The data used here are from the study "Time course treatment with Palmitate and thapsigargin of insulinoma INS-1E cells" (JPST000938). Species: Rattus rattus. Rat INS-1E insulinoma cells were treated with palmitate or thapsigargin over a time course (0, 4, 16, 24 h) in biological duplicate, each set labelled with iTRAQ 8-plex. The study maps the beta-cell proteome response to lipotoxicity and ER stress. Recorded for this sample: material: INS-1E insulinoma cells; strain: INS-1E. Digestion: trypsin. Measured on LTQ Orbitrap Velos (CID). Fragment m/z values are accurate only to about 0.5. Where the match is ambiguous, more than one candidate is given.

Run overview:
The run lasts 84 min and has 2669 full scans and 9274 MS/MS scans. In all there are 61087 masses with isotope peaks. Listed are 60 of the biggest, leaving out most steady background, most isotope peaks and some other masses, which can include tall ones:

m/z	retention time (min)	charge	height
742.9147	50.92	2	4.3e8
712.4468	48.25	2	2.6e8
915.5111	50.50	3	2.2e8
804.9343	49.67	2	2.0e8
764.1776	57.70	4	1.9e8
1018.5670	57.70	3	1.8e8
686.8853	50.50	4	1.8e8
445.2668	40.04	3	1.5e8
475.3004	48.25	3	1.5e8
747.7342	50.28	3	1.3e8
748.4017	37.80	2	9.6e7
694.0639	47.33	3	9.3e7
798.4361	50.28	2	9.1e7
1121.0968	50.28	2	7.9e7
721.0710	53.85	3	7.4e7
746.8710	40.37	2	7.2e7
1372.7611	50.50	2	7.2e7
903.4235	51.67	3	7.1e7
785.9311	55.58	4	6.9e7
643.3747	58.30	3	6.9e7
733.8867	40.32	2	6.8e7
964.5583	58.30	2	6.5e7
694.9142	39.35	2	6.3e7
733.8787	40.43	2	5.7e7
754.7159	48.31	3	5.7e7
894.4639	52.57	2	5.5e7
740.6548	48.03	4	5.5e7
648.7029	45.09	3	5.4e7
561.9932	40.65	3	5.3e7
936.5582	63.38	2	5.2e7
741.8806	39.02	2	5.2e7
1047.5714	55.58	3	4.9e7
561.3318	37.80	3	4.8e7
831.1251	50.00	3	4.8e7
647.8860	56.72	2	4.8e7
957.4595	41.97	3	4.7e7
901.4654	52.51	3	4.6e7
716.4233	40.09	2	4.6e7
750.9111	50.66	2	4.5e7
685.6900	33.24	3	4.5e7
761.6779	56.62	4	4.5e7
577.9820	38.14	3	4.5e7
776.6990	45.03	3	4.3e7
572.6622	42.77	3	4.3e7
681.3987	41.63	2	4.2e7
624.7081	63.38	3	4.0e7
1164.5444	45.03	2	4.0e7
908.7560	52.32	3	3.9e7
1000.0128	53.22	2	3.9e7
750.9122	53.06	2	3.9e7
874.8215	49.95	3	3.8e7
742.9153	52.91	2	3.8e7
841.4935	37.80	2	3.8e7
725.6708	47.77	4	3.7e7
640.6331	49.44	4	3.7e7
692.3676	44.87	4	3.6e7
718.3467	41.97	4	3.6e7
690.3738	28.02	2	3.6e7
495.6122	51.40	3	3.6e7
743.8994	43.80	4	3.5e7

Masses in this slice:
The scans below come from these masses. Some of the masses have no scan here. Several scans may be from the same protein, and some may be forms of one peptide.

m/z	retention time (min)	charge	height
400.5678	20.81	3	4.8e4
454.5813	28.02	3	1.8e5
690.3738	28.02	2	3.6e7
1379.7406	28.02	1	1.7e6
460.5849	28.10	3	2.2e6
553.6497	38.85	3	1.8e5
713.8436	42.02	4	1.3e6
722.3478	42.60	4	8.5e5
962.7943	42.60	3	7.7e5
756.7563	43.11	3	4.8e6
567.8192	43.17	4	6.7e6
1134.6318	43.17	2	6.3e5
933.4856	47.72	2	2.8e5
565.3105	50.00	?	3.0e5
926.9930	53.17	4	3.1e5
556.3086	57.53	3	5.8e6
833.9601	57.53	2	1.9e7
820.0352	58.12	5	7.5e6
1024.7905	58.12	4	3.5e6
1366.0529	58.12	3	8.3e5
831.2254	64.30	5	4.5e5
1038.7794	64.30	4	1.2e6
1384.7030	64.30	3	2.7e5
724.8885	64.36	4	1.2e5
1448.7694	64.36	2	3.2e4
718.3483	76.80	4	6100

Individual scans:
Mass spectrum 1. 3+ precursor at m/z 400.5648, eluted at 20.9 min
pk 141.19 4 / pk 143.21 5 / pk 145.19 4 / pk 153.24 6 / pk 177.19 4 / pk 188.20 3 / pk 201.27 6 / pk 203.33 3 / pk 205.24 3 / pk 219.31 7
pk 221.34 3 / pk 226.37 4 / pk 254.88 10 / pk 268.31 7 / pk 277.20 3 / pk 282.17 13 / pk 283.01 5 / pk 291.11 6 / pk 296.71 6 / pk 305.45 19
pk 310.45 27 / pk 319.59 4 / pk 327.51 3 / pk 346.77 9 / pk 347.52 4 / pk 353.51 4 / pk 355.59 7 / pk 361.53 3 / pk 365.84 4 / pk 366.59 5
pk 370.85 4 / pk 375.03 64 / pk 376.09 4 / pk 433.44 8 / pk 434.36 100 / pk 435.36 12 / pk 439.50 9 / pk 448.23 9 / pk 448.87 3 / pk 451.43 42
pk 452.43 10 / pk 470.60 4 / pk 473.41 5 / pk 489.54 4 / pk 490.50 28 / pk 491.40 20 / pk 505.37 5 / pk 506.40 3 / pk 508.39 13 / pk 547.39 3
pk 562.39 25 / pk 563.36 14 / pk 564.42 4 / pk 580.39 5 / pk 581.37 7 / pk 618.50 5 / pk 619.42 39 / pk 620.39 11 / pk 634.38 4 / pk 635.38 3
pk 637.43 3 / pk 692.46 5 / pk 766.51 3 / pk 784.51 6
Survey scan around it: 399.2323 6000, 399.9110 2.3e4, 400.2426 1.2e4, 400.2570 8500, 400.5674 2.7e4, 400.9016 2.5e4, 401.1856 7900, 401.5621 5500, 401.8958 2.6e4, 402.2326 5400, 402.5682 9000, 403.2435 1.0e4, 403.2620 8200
Suggested sequence: [+304.2054]-EGSGGGK[+304.2054]
Conf.: 85%
Lower-ranked matches: [+304.2054]-GADSGGK[+304.2054] 5%
Another sequence also explains some of the peaks.
Fragment matches (first sequence): 451.43 y1, 508.39 y2, 254.88 y2(2+), 766.51 y6, 434.36 b1, 692.46 b5, 433.44 y1-H2O, 490.50 y2-H2O, 375.03 b6(2+) or y6-H2O(2+), 435.36 b1 M+1, 452.43 y1 M+1

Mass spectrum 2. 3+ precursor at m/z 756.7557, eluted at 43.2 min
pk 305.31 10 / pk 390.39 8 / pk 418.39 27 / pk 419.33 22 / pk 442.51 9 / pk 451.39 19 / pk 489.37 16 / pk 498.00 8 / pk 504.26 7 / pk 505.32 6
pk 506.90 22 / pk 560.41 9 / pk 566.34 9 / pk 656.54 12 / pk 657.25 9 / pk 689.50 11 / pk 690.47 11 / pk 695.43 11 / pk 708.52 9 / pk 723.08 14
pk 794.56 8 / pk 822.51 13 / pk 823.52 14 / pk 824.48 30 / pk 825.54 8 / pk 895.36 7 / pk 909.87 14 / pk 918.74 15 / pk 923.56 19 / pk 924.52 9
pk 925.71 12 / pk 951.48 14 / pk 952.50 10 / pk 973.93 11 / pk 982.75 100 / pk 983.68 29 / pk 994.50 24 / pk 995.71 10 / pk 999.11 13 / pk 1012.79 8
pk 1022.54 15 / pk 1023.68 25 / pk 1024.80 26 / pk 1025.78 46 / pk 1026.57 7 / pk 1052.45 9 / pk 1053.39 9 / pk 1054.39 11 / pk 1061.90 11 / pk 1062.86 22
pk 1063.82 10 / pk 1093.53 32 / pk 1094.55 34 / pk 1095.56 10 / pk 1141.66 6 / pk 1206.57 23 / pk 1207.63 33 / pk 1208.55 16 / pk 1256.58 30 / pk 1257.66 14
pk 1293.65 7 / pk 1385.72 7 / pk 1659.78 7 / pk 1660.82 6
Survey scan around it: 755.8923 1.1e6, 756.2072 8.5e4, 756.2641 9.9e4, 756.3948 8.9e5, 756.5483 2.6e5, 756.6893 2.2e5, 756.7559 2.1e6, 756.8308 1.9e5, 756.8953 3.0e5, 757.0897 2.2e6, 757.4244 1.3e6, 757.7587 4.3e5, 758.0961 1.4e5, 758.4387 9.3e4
Suggested sequence: [+304.2054]-NFEEVAFDEK[+304.2054]K[+304.2054]
Conf.: 99%
Fragment matches: 451.39 y1, 442.51 y2(2+), 1012.79 y3, 506.90 y3(2+), 723.08 y7(2+), 925.71 y10(2+), 566.34 b2, 695.43 b3, 824.48 b4, 923.56 b5, 994.50 b6, 498.00 b6(2+), 1141.66 b7, 1256.58 b8, 1385.72 b9, 909.87 b10(2+), 825.54 b4 M+1, 924.52 b5 M+1, 1257.66 b8 M+1

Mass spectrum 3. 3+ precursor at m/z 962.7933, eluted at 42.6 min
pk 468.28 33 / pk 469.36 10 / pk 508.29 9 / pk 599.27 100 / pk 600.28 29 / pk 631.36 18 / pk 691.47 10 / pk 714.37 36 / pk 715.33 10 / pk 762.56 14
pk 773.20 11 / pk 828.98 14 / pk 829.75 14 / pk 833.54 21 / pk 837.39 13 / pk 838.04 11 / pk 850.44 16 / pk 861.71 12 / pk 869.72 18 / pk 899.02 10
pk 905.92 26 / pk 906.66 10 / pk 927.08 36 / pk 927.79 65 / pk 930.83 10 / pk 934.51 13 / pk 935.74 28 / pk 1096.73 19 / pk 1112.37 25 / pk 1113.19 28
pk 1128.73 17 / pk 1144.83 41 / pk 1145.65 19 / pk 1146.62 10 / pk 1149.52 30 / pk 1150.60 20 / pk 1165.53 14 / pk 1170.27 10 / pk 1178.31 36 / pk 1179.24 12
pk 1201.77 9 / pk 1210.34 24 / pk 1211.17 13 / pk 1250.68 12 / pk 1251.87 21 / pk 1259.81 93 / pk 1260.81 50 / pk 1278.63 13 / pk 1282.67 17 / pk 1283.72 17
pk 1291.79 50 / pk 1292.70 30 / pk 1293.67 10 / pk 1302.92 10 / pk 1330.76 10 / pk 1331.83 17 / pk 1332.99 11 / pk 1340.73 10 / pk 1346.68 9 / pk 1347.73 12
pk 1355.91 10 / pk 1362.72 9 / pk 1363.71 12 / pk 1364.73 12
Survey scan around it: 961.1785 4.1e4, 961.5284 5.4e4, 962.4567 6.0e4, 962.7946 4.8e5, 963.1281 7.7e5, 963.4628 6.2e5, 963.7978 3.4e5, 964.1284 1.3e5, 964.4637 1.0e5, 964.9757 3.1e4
Suggested sequence: [+304.2054]-YYTSASGDEM[+31.9898]VSLK[+304.2054]DYC[+57.0215]TR
Conf.: 90%
Fragment matches: 599.27 y4, 714.37 y5, 1146.62 y6, 1259.81 y7, 1346.68 y8, 869.72 y11(2+), 927.08 y12(2+), 1128.73 y17(2+), 1210.34 y18(2+), 468.28 b1, 631.36 b2, 1149.52 b8, 1278.63 b9, 1144.83 b15(2+), 1347.73 b18-H2O(2+), 469.36 b1 M+1, 600.28 y4 M+1, 715.33 y5 M+1, 1150.60 b8 M+1, 1260.81 y7 M+1

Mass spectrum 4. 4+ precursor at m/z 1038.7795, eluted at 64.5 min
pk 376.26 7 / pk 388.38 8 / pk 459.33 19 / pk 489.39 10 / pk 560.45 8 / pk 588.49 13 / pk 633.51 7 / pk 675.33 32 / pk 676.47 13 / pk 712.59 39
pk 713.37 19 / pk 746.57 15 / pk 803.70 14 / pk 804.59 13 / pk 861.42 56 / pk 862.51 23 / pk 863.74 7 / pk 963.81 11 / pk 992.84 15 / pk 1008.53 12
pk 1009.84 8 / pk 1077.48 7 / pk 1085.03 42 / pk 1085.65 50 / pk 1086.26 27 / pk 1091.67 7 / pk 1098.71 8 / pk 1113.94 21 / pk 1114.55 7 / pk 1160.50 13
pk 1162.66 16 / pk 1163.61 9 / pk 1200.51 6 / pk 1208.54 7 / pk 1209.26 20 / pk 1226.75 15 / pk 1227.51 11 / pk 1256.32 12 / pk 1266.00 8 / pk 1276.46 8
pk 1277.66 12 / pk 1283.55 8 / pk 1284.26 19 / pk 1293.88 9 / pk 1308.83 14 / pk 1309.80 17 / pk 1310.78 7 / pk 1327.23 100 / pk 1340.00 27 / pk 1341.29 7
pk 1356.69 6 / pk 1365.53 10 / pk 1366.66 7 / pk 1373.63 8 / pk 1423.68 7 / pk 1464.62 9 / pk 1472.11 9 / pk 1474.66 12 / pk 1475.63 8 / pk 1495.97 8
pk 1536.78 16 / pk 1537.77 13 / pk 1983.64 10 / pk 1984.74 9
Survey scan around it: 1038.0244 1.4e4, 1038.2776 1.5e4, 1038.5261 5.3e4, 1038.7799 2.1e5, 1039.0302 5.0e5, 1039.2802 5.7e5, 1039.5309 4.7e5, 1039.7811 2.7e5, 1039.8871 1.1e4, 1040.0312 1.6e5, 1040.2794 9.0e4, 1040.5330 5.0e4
Suggested sequence: [+304.2054]-AIANEC[+57.0215]QANFISIK[+304.2054]GPELLTM[+15.9949]W[+31.9898]FGESEANVR
Conf.: 90%
Fragment matches: 388.38 y3, 459.33 y4, 588.49 y5, 675.33 y6, 861.42 y8, 1008.53 y9, 1373.63 y11, 1474.66 y12, 992.84 y17(2+), 1308.83 y20(2+), 1365.53 y21(2+), 1495.97 y23(2+), 1160.50 y27(3+), 376.26 b1, 489.39 b2, 560.45 b3, 803.70 b5, 1091.67 b7, 1162.66 b8, 1276.46 b9, 1423.68 b10, 712.59 b10(2+), 1536.78 b11, 1085.03 b14(2+), 1113.94 b15(2+), 1283.55 b18(2+), 1340.00 b19(2+), 1256.32 y19-H2O(2+), 963.81 y16(2+) or b6, 1226.75 y10 or b17(2+), 676.47 y6 M+1, 862.51 y8 M+1, 1163.61 b8 M+1, 1475.63 y12 M+1, 1537.77 b11 M+1

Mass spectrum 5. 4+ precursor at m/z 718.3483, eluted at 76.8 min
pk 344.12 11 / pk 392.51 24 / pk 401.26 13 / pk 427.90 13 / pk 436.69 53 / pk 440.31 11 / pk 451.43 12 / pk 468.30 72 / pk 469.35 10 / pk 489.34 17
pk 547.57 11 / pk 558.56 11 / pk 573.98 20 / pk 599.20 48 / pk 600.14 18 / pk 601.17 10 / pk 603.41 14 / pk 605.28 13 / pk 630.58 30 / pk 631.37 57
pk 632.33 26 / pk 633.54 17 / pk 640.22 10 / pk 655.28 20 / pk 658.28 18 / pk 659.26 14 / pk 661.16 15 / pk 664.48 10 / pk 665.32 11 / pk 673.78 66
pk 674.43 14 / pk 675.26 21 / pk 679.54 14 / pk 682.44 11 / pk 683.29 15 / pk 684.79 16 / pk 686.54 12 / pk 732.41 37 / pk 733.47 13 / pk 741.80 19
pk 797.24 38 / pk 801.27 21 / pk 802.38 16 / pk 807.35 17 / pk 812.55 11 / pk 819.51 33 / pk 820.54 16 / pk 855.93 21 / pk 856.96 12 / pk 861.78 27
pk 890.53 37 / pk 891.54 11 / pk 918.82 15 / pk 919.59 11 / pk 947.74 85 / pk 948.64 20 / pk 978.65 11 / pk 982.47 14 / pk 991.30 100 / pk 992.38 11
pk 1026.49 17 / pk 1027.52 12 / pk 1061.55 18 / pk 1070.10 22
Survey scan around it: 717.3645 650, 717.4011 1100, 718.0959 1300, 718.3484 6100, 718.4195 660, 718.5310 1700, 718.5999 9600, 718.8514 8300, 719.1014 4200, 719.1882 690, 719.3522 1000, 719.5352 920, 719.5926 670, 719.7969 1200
Against scan 3, the neutral mass is about 15.99 Da lighter. The peaks in common include scan 3's b1, b2 and y4.
Suggested sequence: [+304.2054]-YYTSASGDEM[+15.9949]VSLK[+304.2054]DYC[+57.0215]TR
Conf.: 99%
Fragment matches: 599.20 y4, 797.24 y10(2+), 947.74 y13(2+), 991.30 y14(2+), 1026.49 y15(2+), 468.30 b1, 631.37 b2, 732.41 b3, 819.51 b4, 890.53 b5, 440.31 a1, 603.41 a2, 1070.10 y16(2+) or b14-H2O(2+), 469.35 b1 M+1, 600.14 y4 M+1, 632.33 b2 M+1, 733.47 b3 M+1, 820.54 b4 M+1, 891.54 b5 M+1

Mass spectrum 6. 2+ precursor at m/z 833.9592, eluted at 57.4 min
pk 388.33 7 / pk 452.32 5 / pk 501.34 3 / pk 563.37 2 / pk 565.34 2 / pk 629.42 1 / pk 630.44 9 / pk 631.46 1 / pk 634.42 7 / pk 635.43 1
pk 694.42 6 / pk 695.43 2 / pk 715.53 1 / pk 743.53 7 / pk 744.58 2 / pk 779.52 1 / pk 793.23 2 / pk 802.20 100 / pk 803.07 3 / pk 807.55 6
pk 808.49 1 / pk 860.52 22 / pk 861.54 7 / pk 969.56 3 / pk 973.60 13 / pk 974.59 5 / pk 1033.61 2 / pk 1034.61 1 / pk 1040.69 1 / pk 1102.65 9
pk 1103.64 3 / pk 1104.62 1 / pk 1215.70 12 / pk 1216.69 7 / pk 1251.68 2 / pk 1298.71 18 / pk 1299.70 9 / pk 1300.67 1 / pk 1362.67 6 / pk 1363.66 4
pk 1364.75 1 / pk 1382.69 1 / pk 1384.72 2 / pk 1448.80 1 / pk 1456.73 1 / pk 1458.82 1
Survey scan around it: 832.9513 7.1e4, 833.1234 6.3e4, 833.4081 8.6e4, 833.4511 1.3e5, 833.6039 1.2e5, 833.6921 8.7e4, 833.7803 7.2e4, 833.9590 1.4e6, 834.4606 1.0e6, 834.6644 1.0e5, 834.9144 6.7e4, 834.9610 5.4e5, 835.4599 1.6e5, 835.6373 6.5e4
Suggested sequence: [+304.2054]-M[+15.9949]LELPEAFLAGR
Conf.: 99%
Fragment matches: 563.37 y5, 634.42 y6, 860.52 y8, 973.60 y9, 1102.65 y10, 1215.70 y11, 452.32 b1, 565.34 b2, 694.42 b3, 807.55 b4, 1033.61 b6, 1251.68 b8, 635.43 y6 M+1, 695.43 b3 M+1, 808.49 b4 M+1, 861.54 y8 M+1, 974.59 y9 M+1, 1034.61 b6 M+1, 1103.64 y10 M+1, 1216.69 y11 M+1

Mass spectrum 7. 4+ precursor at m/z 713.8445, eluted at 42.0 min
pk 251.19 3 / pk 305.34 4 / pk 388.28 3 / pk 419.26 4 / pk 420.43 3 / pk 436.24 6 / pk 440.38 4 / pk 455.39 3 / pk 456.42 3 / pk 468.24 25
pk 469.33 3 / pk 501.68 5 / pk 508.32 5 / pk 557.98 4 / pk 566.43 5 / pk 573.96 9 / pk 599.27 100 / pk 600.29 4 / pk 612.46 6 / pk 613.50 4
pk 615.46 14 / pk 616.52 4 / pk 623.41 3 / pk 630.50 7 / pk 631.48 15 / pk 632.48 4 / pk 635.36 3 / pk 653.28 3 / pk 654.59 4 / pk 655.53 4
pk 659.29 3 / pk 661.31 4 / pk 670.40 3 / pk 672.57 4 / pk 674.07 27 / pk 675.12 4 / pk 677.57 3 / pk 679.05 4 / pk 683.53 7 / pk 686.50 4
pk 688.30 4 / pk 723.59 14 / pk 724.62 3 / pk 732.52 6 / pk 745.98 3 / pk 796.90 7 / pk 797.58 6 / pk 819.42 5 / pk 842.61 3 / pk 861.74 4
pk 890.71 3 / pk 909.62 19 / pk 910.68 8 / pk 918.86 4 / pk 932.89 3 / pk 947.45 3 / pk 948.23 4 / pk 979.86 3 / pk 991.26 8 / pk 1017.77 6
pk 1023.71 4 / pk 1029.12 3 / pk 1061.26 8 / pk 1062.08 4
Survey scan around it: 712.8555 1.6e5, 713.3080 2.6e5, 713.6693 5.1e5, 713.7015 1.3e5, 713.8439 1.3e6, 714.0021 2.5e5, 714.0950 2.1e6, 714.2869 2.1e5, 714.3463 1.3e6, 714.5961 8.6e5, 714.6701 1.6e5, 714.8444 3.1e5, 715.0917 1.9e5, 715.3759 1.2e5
Suggested sequence: unknown

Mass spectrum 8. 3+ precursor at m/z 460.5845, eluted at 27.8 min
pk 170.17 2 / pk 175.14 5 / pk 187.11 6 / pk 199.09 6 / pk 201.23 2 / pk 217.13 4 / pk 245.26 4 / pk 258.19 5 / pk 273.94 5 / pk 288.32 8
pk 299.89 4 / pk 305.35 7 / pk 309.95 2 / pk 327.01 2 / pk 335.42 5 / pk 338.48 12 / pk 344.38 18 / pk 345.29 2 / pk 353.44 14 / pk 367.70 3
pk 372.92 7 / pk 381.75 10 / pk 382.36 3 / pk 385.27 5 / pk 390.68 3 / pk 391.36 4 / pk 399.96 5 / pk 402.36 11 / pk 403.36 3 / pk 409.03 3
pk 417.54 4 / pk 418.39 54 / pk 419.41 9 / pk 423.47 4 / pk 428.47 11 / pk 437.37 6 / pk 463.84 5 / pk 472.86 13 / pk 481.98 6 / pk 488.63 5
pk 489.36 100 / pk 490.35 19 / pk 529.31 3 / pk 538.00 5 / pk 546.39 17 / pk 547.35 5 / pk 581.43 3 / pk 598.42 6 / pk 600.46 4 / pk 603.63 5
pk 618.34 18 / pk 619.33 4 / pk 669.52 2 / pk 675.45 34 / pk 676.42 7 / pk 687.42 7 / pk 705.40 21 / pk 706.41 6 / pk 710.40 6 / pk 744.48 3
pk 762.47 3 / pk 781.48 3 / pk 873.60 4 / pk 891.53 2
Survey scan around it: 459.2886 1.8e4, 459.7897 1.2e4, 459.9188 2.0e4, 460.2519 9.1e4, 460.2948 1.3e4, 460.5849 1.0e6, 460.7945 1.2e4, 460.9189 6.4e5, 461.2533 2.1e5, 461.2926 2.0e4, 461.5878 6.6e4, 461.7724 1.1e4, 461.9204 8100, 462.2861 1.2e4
Suggested sequence: [+304.2054]-LAGESESNLR
Conf.: 99%
Fragment matches: 175.14 y1, 288.32 y2, 402.36 y3, 618.34 y5, 705.40 y6, 353.44 y6(2+), 418.39 b1, 546.39 b3, 675.45 b4, 338.48 b4(2+), 762.47 b5, 381.75 b5(2+), 385.27 y3-NH3, 344.38 y6-H2O(2+), 472.86 y9-H2O(2+), 744.48 b5-H2O, 489.36 y4 or b2, 403.36 y3 M+1, 419.41 b1 M+1, 547.35 b3 M+1, 619.33 y5 M+1, 676.42 b4 M+1, 706.41 y6 M+1

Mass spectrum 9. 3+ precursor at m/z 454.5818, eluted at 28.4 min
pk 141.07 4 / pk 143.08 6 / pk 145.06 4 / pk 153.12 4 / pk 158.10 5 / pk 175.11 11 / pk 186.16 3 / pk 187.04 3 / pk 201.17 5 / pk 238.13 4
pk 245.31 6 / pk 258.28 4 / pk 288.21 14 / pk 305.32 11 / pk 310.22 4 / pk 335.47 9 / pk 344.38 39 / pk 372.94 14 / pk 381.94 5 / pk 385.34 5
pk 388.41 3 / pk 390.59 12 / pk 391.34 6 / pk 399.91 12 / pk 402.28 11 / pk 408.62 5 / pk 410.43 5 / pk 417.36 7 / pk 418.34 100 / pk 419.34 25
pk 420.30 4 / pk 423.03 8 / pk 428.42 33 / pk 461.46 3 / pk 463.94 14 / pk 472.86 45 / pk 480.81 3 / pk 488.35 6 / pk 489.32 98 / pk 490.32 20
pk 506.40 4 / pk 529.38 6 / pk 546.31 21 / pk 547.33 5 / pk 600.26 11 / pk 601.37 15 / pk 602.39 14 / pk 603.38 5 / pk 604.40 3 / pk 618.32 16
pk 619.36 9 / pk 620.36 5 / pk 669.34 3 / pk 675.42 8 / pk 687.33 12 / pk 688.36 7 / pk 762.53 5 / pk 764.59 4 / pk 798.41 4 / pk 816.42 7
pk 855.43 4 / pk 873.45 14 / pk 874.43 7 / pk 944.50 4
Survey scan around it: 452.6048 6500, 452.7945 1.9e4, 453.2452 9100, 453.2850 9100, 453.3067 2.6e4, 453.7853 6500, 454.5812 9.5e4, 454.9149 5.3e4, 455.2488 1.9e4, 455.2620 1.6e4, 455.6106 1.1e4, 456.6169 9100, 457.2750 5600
Against scan 8, this peptide measures about 18.01 Da lighter. Shared peaks include scan 8's b1, b3, b4, y1, y2, y3 and y5. Shifted by that mass, divided by the ion's charge: scan 8's b5(2+) to 372.94, y6 to 687.33, y6(2+) to 344.38.
Suggested sequence: [+304.2054]-LAGES[-18.0106]ESNLR
Conf.: 75%
Lower-ranked matches: [+304.2054]-LAGESE[-18.0106]SNLR 10%; [+304.2054]-LAGESES[-18.0106]NLR 5%
Too few site-determining ions to place the modification firmly.
Fragment matches (first sequence): 175.11 y1, 288.21 y2, 402.28 y3, 618.32 y5, 687.33 y6, 344.38 y6(2+), 816.42 y7, 408.62 y7(2+), 944.50 y9, 472.86 y9(2+), 418.34 b1, 546.31 b3, 675.42 b4, 372.94 b5(2+), 480.81 b7(2+), 158.10 y1-NH3, 600.26 y5-H2O, 669.34 y6-H2O, 798.41 y7-H2O, 399.91 y7-H2O(2+), 463.94 y9-H2O(2+), 428.42 b6-H2O(2+) or y8-H2O(2+), 489.32 y4 or b2, 873.45 y8 or b6, 419.34 b1 M+1, 547.33 b3 M+1, 688.36 y6 M+1

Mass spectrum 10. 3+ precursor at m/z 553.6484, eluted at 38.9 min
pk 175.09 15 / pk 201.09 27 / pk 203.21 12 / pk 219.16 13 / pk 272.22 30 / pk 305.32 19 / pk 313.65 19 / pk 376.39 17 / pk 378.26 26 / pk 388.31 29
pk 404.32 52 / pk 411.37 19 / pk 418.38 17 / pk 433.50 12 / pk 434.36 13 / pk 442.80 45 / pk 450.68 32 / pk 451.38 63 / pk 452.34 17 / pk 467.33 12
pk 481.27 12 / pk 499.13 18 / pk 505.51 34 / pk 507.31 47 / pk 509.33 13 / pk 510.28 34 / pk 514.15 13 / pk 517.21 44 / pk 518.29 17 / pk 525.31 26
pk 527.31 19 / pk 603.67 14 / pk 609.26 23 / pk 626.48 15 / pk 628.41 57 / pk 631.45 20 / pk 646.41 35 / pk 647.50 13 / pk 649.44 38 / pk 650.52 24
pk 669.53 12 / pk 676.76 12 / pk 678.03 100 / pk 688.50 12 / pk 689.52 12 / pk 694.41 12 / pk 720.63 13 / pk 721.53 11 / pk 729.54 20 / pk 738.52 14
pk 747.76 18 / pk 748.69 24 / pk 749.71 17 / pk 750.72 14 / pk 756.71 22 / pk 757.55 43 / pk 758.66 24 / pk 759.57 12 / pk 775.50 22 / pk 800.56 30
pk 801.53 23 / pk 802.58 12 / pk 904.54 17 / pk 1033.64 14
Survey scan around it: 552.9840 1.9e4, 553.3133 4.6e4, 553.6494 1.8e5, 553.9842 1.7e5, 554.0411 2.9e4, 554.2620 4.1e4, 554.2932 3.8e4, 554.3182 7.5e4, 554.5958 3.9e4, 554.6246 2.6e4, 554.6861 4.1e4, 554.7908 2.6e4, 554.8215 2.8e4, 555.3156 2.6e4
Suggested sequence: [+304.2054]-VIEEEEVVRPR
Conf.: 99%
Fragment matches: 175.09 y1, 272.22 y2, 527.31 y4, 626.48 y5, 313.65 y5(2+), 378.26 y6(2+), 442.80 y7(2+), 507.31 y8(2+), 628.41 y10(2+), 404.32 b1, 646.41 b3, 775.50 b4, 904.54 b5, 1033.64 b6, 517.21 b6(2+), 694.41 b9(2+), 509.33 y4-H2O, 376.39 a1, 647.50 b3 M+1

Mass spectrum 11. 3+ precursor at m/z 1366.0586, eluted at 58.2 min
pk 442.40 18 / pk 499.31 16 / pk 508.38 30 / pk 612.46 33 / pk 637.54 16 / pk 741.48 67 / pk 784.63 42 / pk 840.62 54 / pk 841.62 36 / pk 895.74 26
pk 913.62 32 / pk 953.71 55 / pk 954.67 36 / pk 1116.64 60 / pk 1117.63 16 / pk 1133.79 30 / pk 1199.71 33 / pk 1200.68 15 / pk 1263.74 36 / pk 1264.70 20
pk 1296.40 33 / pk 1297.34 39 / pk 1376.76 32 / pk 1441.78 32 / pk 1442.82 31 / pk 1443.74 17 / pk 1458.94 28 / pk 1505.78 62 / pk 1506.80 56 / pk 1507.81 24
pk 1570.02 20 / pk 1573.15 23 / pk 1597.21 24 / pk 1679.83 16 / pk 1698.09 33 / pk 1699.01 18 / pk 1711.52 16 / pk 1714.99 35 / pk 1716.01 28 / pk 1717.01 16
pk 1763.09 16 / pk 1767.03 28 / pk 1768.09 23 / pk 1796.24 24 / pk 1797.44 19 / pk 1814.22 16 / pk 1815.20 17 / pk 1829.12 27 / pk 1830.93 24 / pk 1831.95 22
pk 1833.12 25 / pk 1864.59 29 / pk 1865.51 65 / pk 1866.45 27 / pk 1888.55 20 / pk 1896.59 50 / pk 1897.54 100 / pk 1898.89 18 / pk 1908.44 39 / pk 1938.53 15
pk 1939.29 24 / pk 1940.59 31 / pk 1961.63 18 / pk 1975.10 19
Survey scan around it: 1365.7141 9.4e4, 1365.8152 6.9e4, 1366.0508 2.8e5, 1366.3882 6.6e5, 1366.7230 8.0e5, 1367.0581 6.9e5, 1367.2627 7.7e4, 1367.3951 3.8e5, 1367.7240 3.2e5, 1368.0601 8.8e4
Suggested sequence: [+304.2054]-HGLEVIYM[+15.9949]IEPIDEYC[+57.0215]VQQLK[+304.2054]EFEGK[+304.2054]
Conf.: 99%
Fragment matches: 508.38 y2, 637.54 y3, 784.63 y4, 913.62 y5, 1458.94 y7, 1714.99 y9, 1814.22 y10, 1133.79 y13(2+), 1296.40 y16(2+), 442.40 b1, 499.31 b2, 612.46 b3, 741.48 b4, 840.62 b5, 953.71 b6, 1116.64 b7, 1263.74 b8, 1505.78 b10, 1830.93 b13, 1570.02 y8-NH3, 1796.24 y10-H2O, 841.62 b5 M+1, 954.67 b6 M+1, 1117.63 b7 M+1, 1264.70 b8 M+1, 1506.80 b10 M+1, 1815.20 y10 M+1, 1831.95 b13 M+1

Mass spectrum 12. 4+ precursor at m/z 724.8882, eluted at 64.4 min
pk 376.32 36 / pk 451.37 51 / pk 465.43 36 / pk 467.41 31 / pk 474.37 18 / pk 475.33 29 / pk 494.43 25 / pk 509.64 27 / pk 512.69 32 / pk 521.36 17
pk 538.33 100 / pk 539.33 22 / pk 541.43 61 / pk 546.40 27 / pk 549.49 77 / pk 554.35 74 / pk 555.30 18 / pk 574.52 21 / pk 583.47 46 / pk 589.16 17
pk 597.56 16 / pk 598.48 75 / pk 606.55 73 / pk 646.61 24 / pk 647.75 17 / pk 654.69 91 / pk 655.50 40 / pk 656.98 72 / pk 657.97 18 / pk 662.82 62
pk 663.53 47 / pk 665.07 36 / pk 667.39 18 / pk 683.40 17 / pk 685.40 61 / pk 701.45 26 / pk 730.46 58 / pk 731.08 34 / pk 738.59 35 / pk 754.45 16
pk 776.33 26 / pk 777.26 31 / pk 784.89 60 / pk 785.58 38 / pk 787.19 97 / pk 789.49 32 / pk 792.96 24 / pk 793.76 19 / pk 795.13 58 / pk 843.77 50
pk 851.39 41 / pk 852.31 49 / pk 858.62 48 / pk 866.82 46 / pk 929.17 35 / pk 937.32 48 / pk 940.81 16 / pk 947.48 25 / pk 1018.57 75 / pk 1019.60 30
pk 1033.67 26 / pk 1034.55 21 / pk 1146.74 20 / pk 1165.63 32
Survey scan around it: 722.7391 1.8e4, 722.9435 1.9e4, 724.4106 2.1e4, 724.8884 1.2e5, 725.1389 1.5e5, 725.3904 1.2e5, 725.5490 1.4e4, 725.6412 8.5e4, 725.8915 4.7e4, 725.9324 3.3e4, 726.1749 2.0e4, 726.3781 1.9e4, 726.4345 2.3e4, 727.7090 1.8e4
Suggested sequence: [+304.2054]-AVANETGAFFFLINGPEIM[+31.9898]SK[+304.2054]
Conf.: 90%
Fragment matches: 451.37 y1, 538.33 y2, 701.45 y3, 792.96 y11(2+), 866.82 y12(2+), 376.32 b1, 475.33 b2, 546.40 b3, 789.49 b5, 947.48 b7, 1018.57 b8, 1165.63 b9, 656.98 b10(2+), 730.46 b11(2+), 787.19 b12(2+), 843.77 b13(2+), 929.17 b15(2+), 683.40 y3-H2O, 539.33 y2 M+1, 1019.60 b8 M+1

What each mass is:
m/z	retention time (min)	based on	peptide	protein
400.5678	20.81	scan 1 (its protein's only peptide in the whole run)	[+304.2054]-EGSGGGK[+304.2054]	RCG25235 (A6I3Q9) (rests on one peptide)
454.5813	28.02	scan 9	[+304.2054]-LAGES[-18.0106]ESNLR (site uncertain)	Vcp
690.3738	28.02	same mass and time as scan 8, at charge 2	[+304.2054]-LAGESESNLR	Vcp
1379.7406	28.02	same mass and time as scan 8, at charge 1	[+304.2054]-LAGESESNLR	Vcp
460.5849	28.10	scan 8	[+304.2054]-LAGESESNLR	Vcp
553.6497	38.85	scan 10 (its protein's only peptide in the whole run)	[+304.2054]-VIEEEEVVRPR	Znfx1 (rests on one peptide)
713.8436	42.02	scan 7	unknown	-
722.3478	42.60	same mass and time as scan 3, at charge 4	[+304.2054]-YYTSASGDEM[+31.9898]VSLK[+304.2054]DYC[+57.0215]TR	Hsp90aa1
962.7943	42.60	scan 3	[+304.2054]-YYTSASGDEM[+31.9898]VSLK[+304.2054]DYC[+57.0215]TR	Hsp90aa1
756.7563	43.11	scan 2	[+304.2054]-NFEEVAFDEK[+304.2054]K[+304.2054]	P4hb
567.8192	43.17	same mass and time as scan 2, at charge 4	[+304.2054]-NFEEVAFDEK[+304.2054]K[+304.2054]	P4hb
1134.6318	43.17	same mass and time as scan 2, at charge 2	[+304.2054]-NFEEVAFDEK[+304.2054]K[+304.2054]	P4hb
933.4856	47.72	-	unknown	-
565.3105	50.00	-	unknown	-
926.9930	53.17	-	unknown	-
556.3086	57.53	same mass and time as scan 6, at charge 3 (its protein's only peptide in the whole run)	[+304.2054]-M[+15.9949]LELPEAFLAGR	Ddc (rests on one peptide)
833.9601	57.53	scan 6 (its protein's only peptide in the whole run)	[+304.2054]-M[+15.9949]LELPEAFLAGR	Ddc (rests on one peptide)
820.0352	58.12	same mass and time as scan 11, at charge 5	[+304.2054]-HGLEVIYM[+15.9949]IEPIDEYC[+57.0215]VQQLK[+304.2054]EFEGK[+304.2054]	Hsp90aa1
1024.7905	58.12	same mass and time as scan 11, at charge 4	[+304.2054]-HGLEVIYM[+15.9949]IEPIDEYC[+57.0215]VQQLK[+304.2054]EFEGK[+304.2054]	Hsp90aa1
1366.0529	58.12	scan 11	[+304.2054]-HGLEVIYM[+15.9949]IEPIDEYC[+57.0215]VQQLK[+304.2054]EFEGK[+304.2054]	Hsp90aa1
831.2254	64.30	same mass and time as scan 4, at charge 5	[+304.2054]-AIANEC[+57.0215]QANFISIK[+304.2054]GPELLTM[+15.9949]W[+31.9898]FGESEANVR	Vcp
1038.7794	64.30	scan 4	[+304.2054]-AIANEC[+57.0215]QANFISIK[+304.2054]GPELLTM[+15.9949]W[+31.9898]FGESEANVR	Vcp
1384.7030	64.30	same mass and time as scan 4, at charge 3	[+304.2054]-AIANEC[+57.0215]QANFISIK[+304.2054]GPELLTM[+15.9949]W[+31.9898]FGESEANVR	Vcp
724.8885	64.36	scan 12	[+304.2054]-AVANETGAFFFLINGPEIM[+31.9898]SK[+304.2054]	Vcp
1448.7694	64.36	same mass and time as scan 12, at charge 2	[+304.2054]-AVANETGAFFFLINGPEIM[+31.9898]SK[+304.2054]	Vcp
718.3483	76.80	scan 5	[+304.2054]-YYTSASGDEM[+15.9949]VSLK[+304.2054]DYC[+57.0215]TR	Hsp90aa1

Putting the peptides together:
- Scans 3, 5 and 11: 2 peptides of Heat shock protein HSP 90-alpha (Hsp90aa1, P82995, Rattus norvegicus). These scans cover residues 466-484 and 515-540 of its 733 residues.
- Scans 4, 8, 9 and 12: 3 peptides of Transitional endoplasmic reticulum ATPase (Vcp, P46462, Rattus norvegicus). These scans cover residues 257-287 and 530-560 of its 806 residues.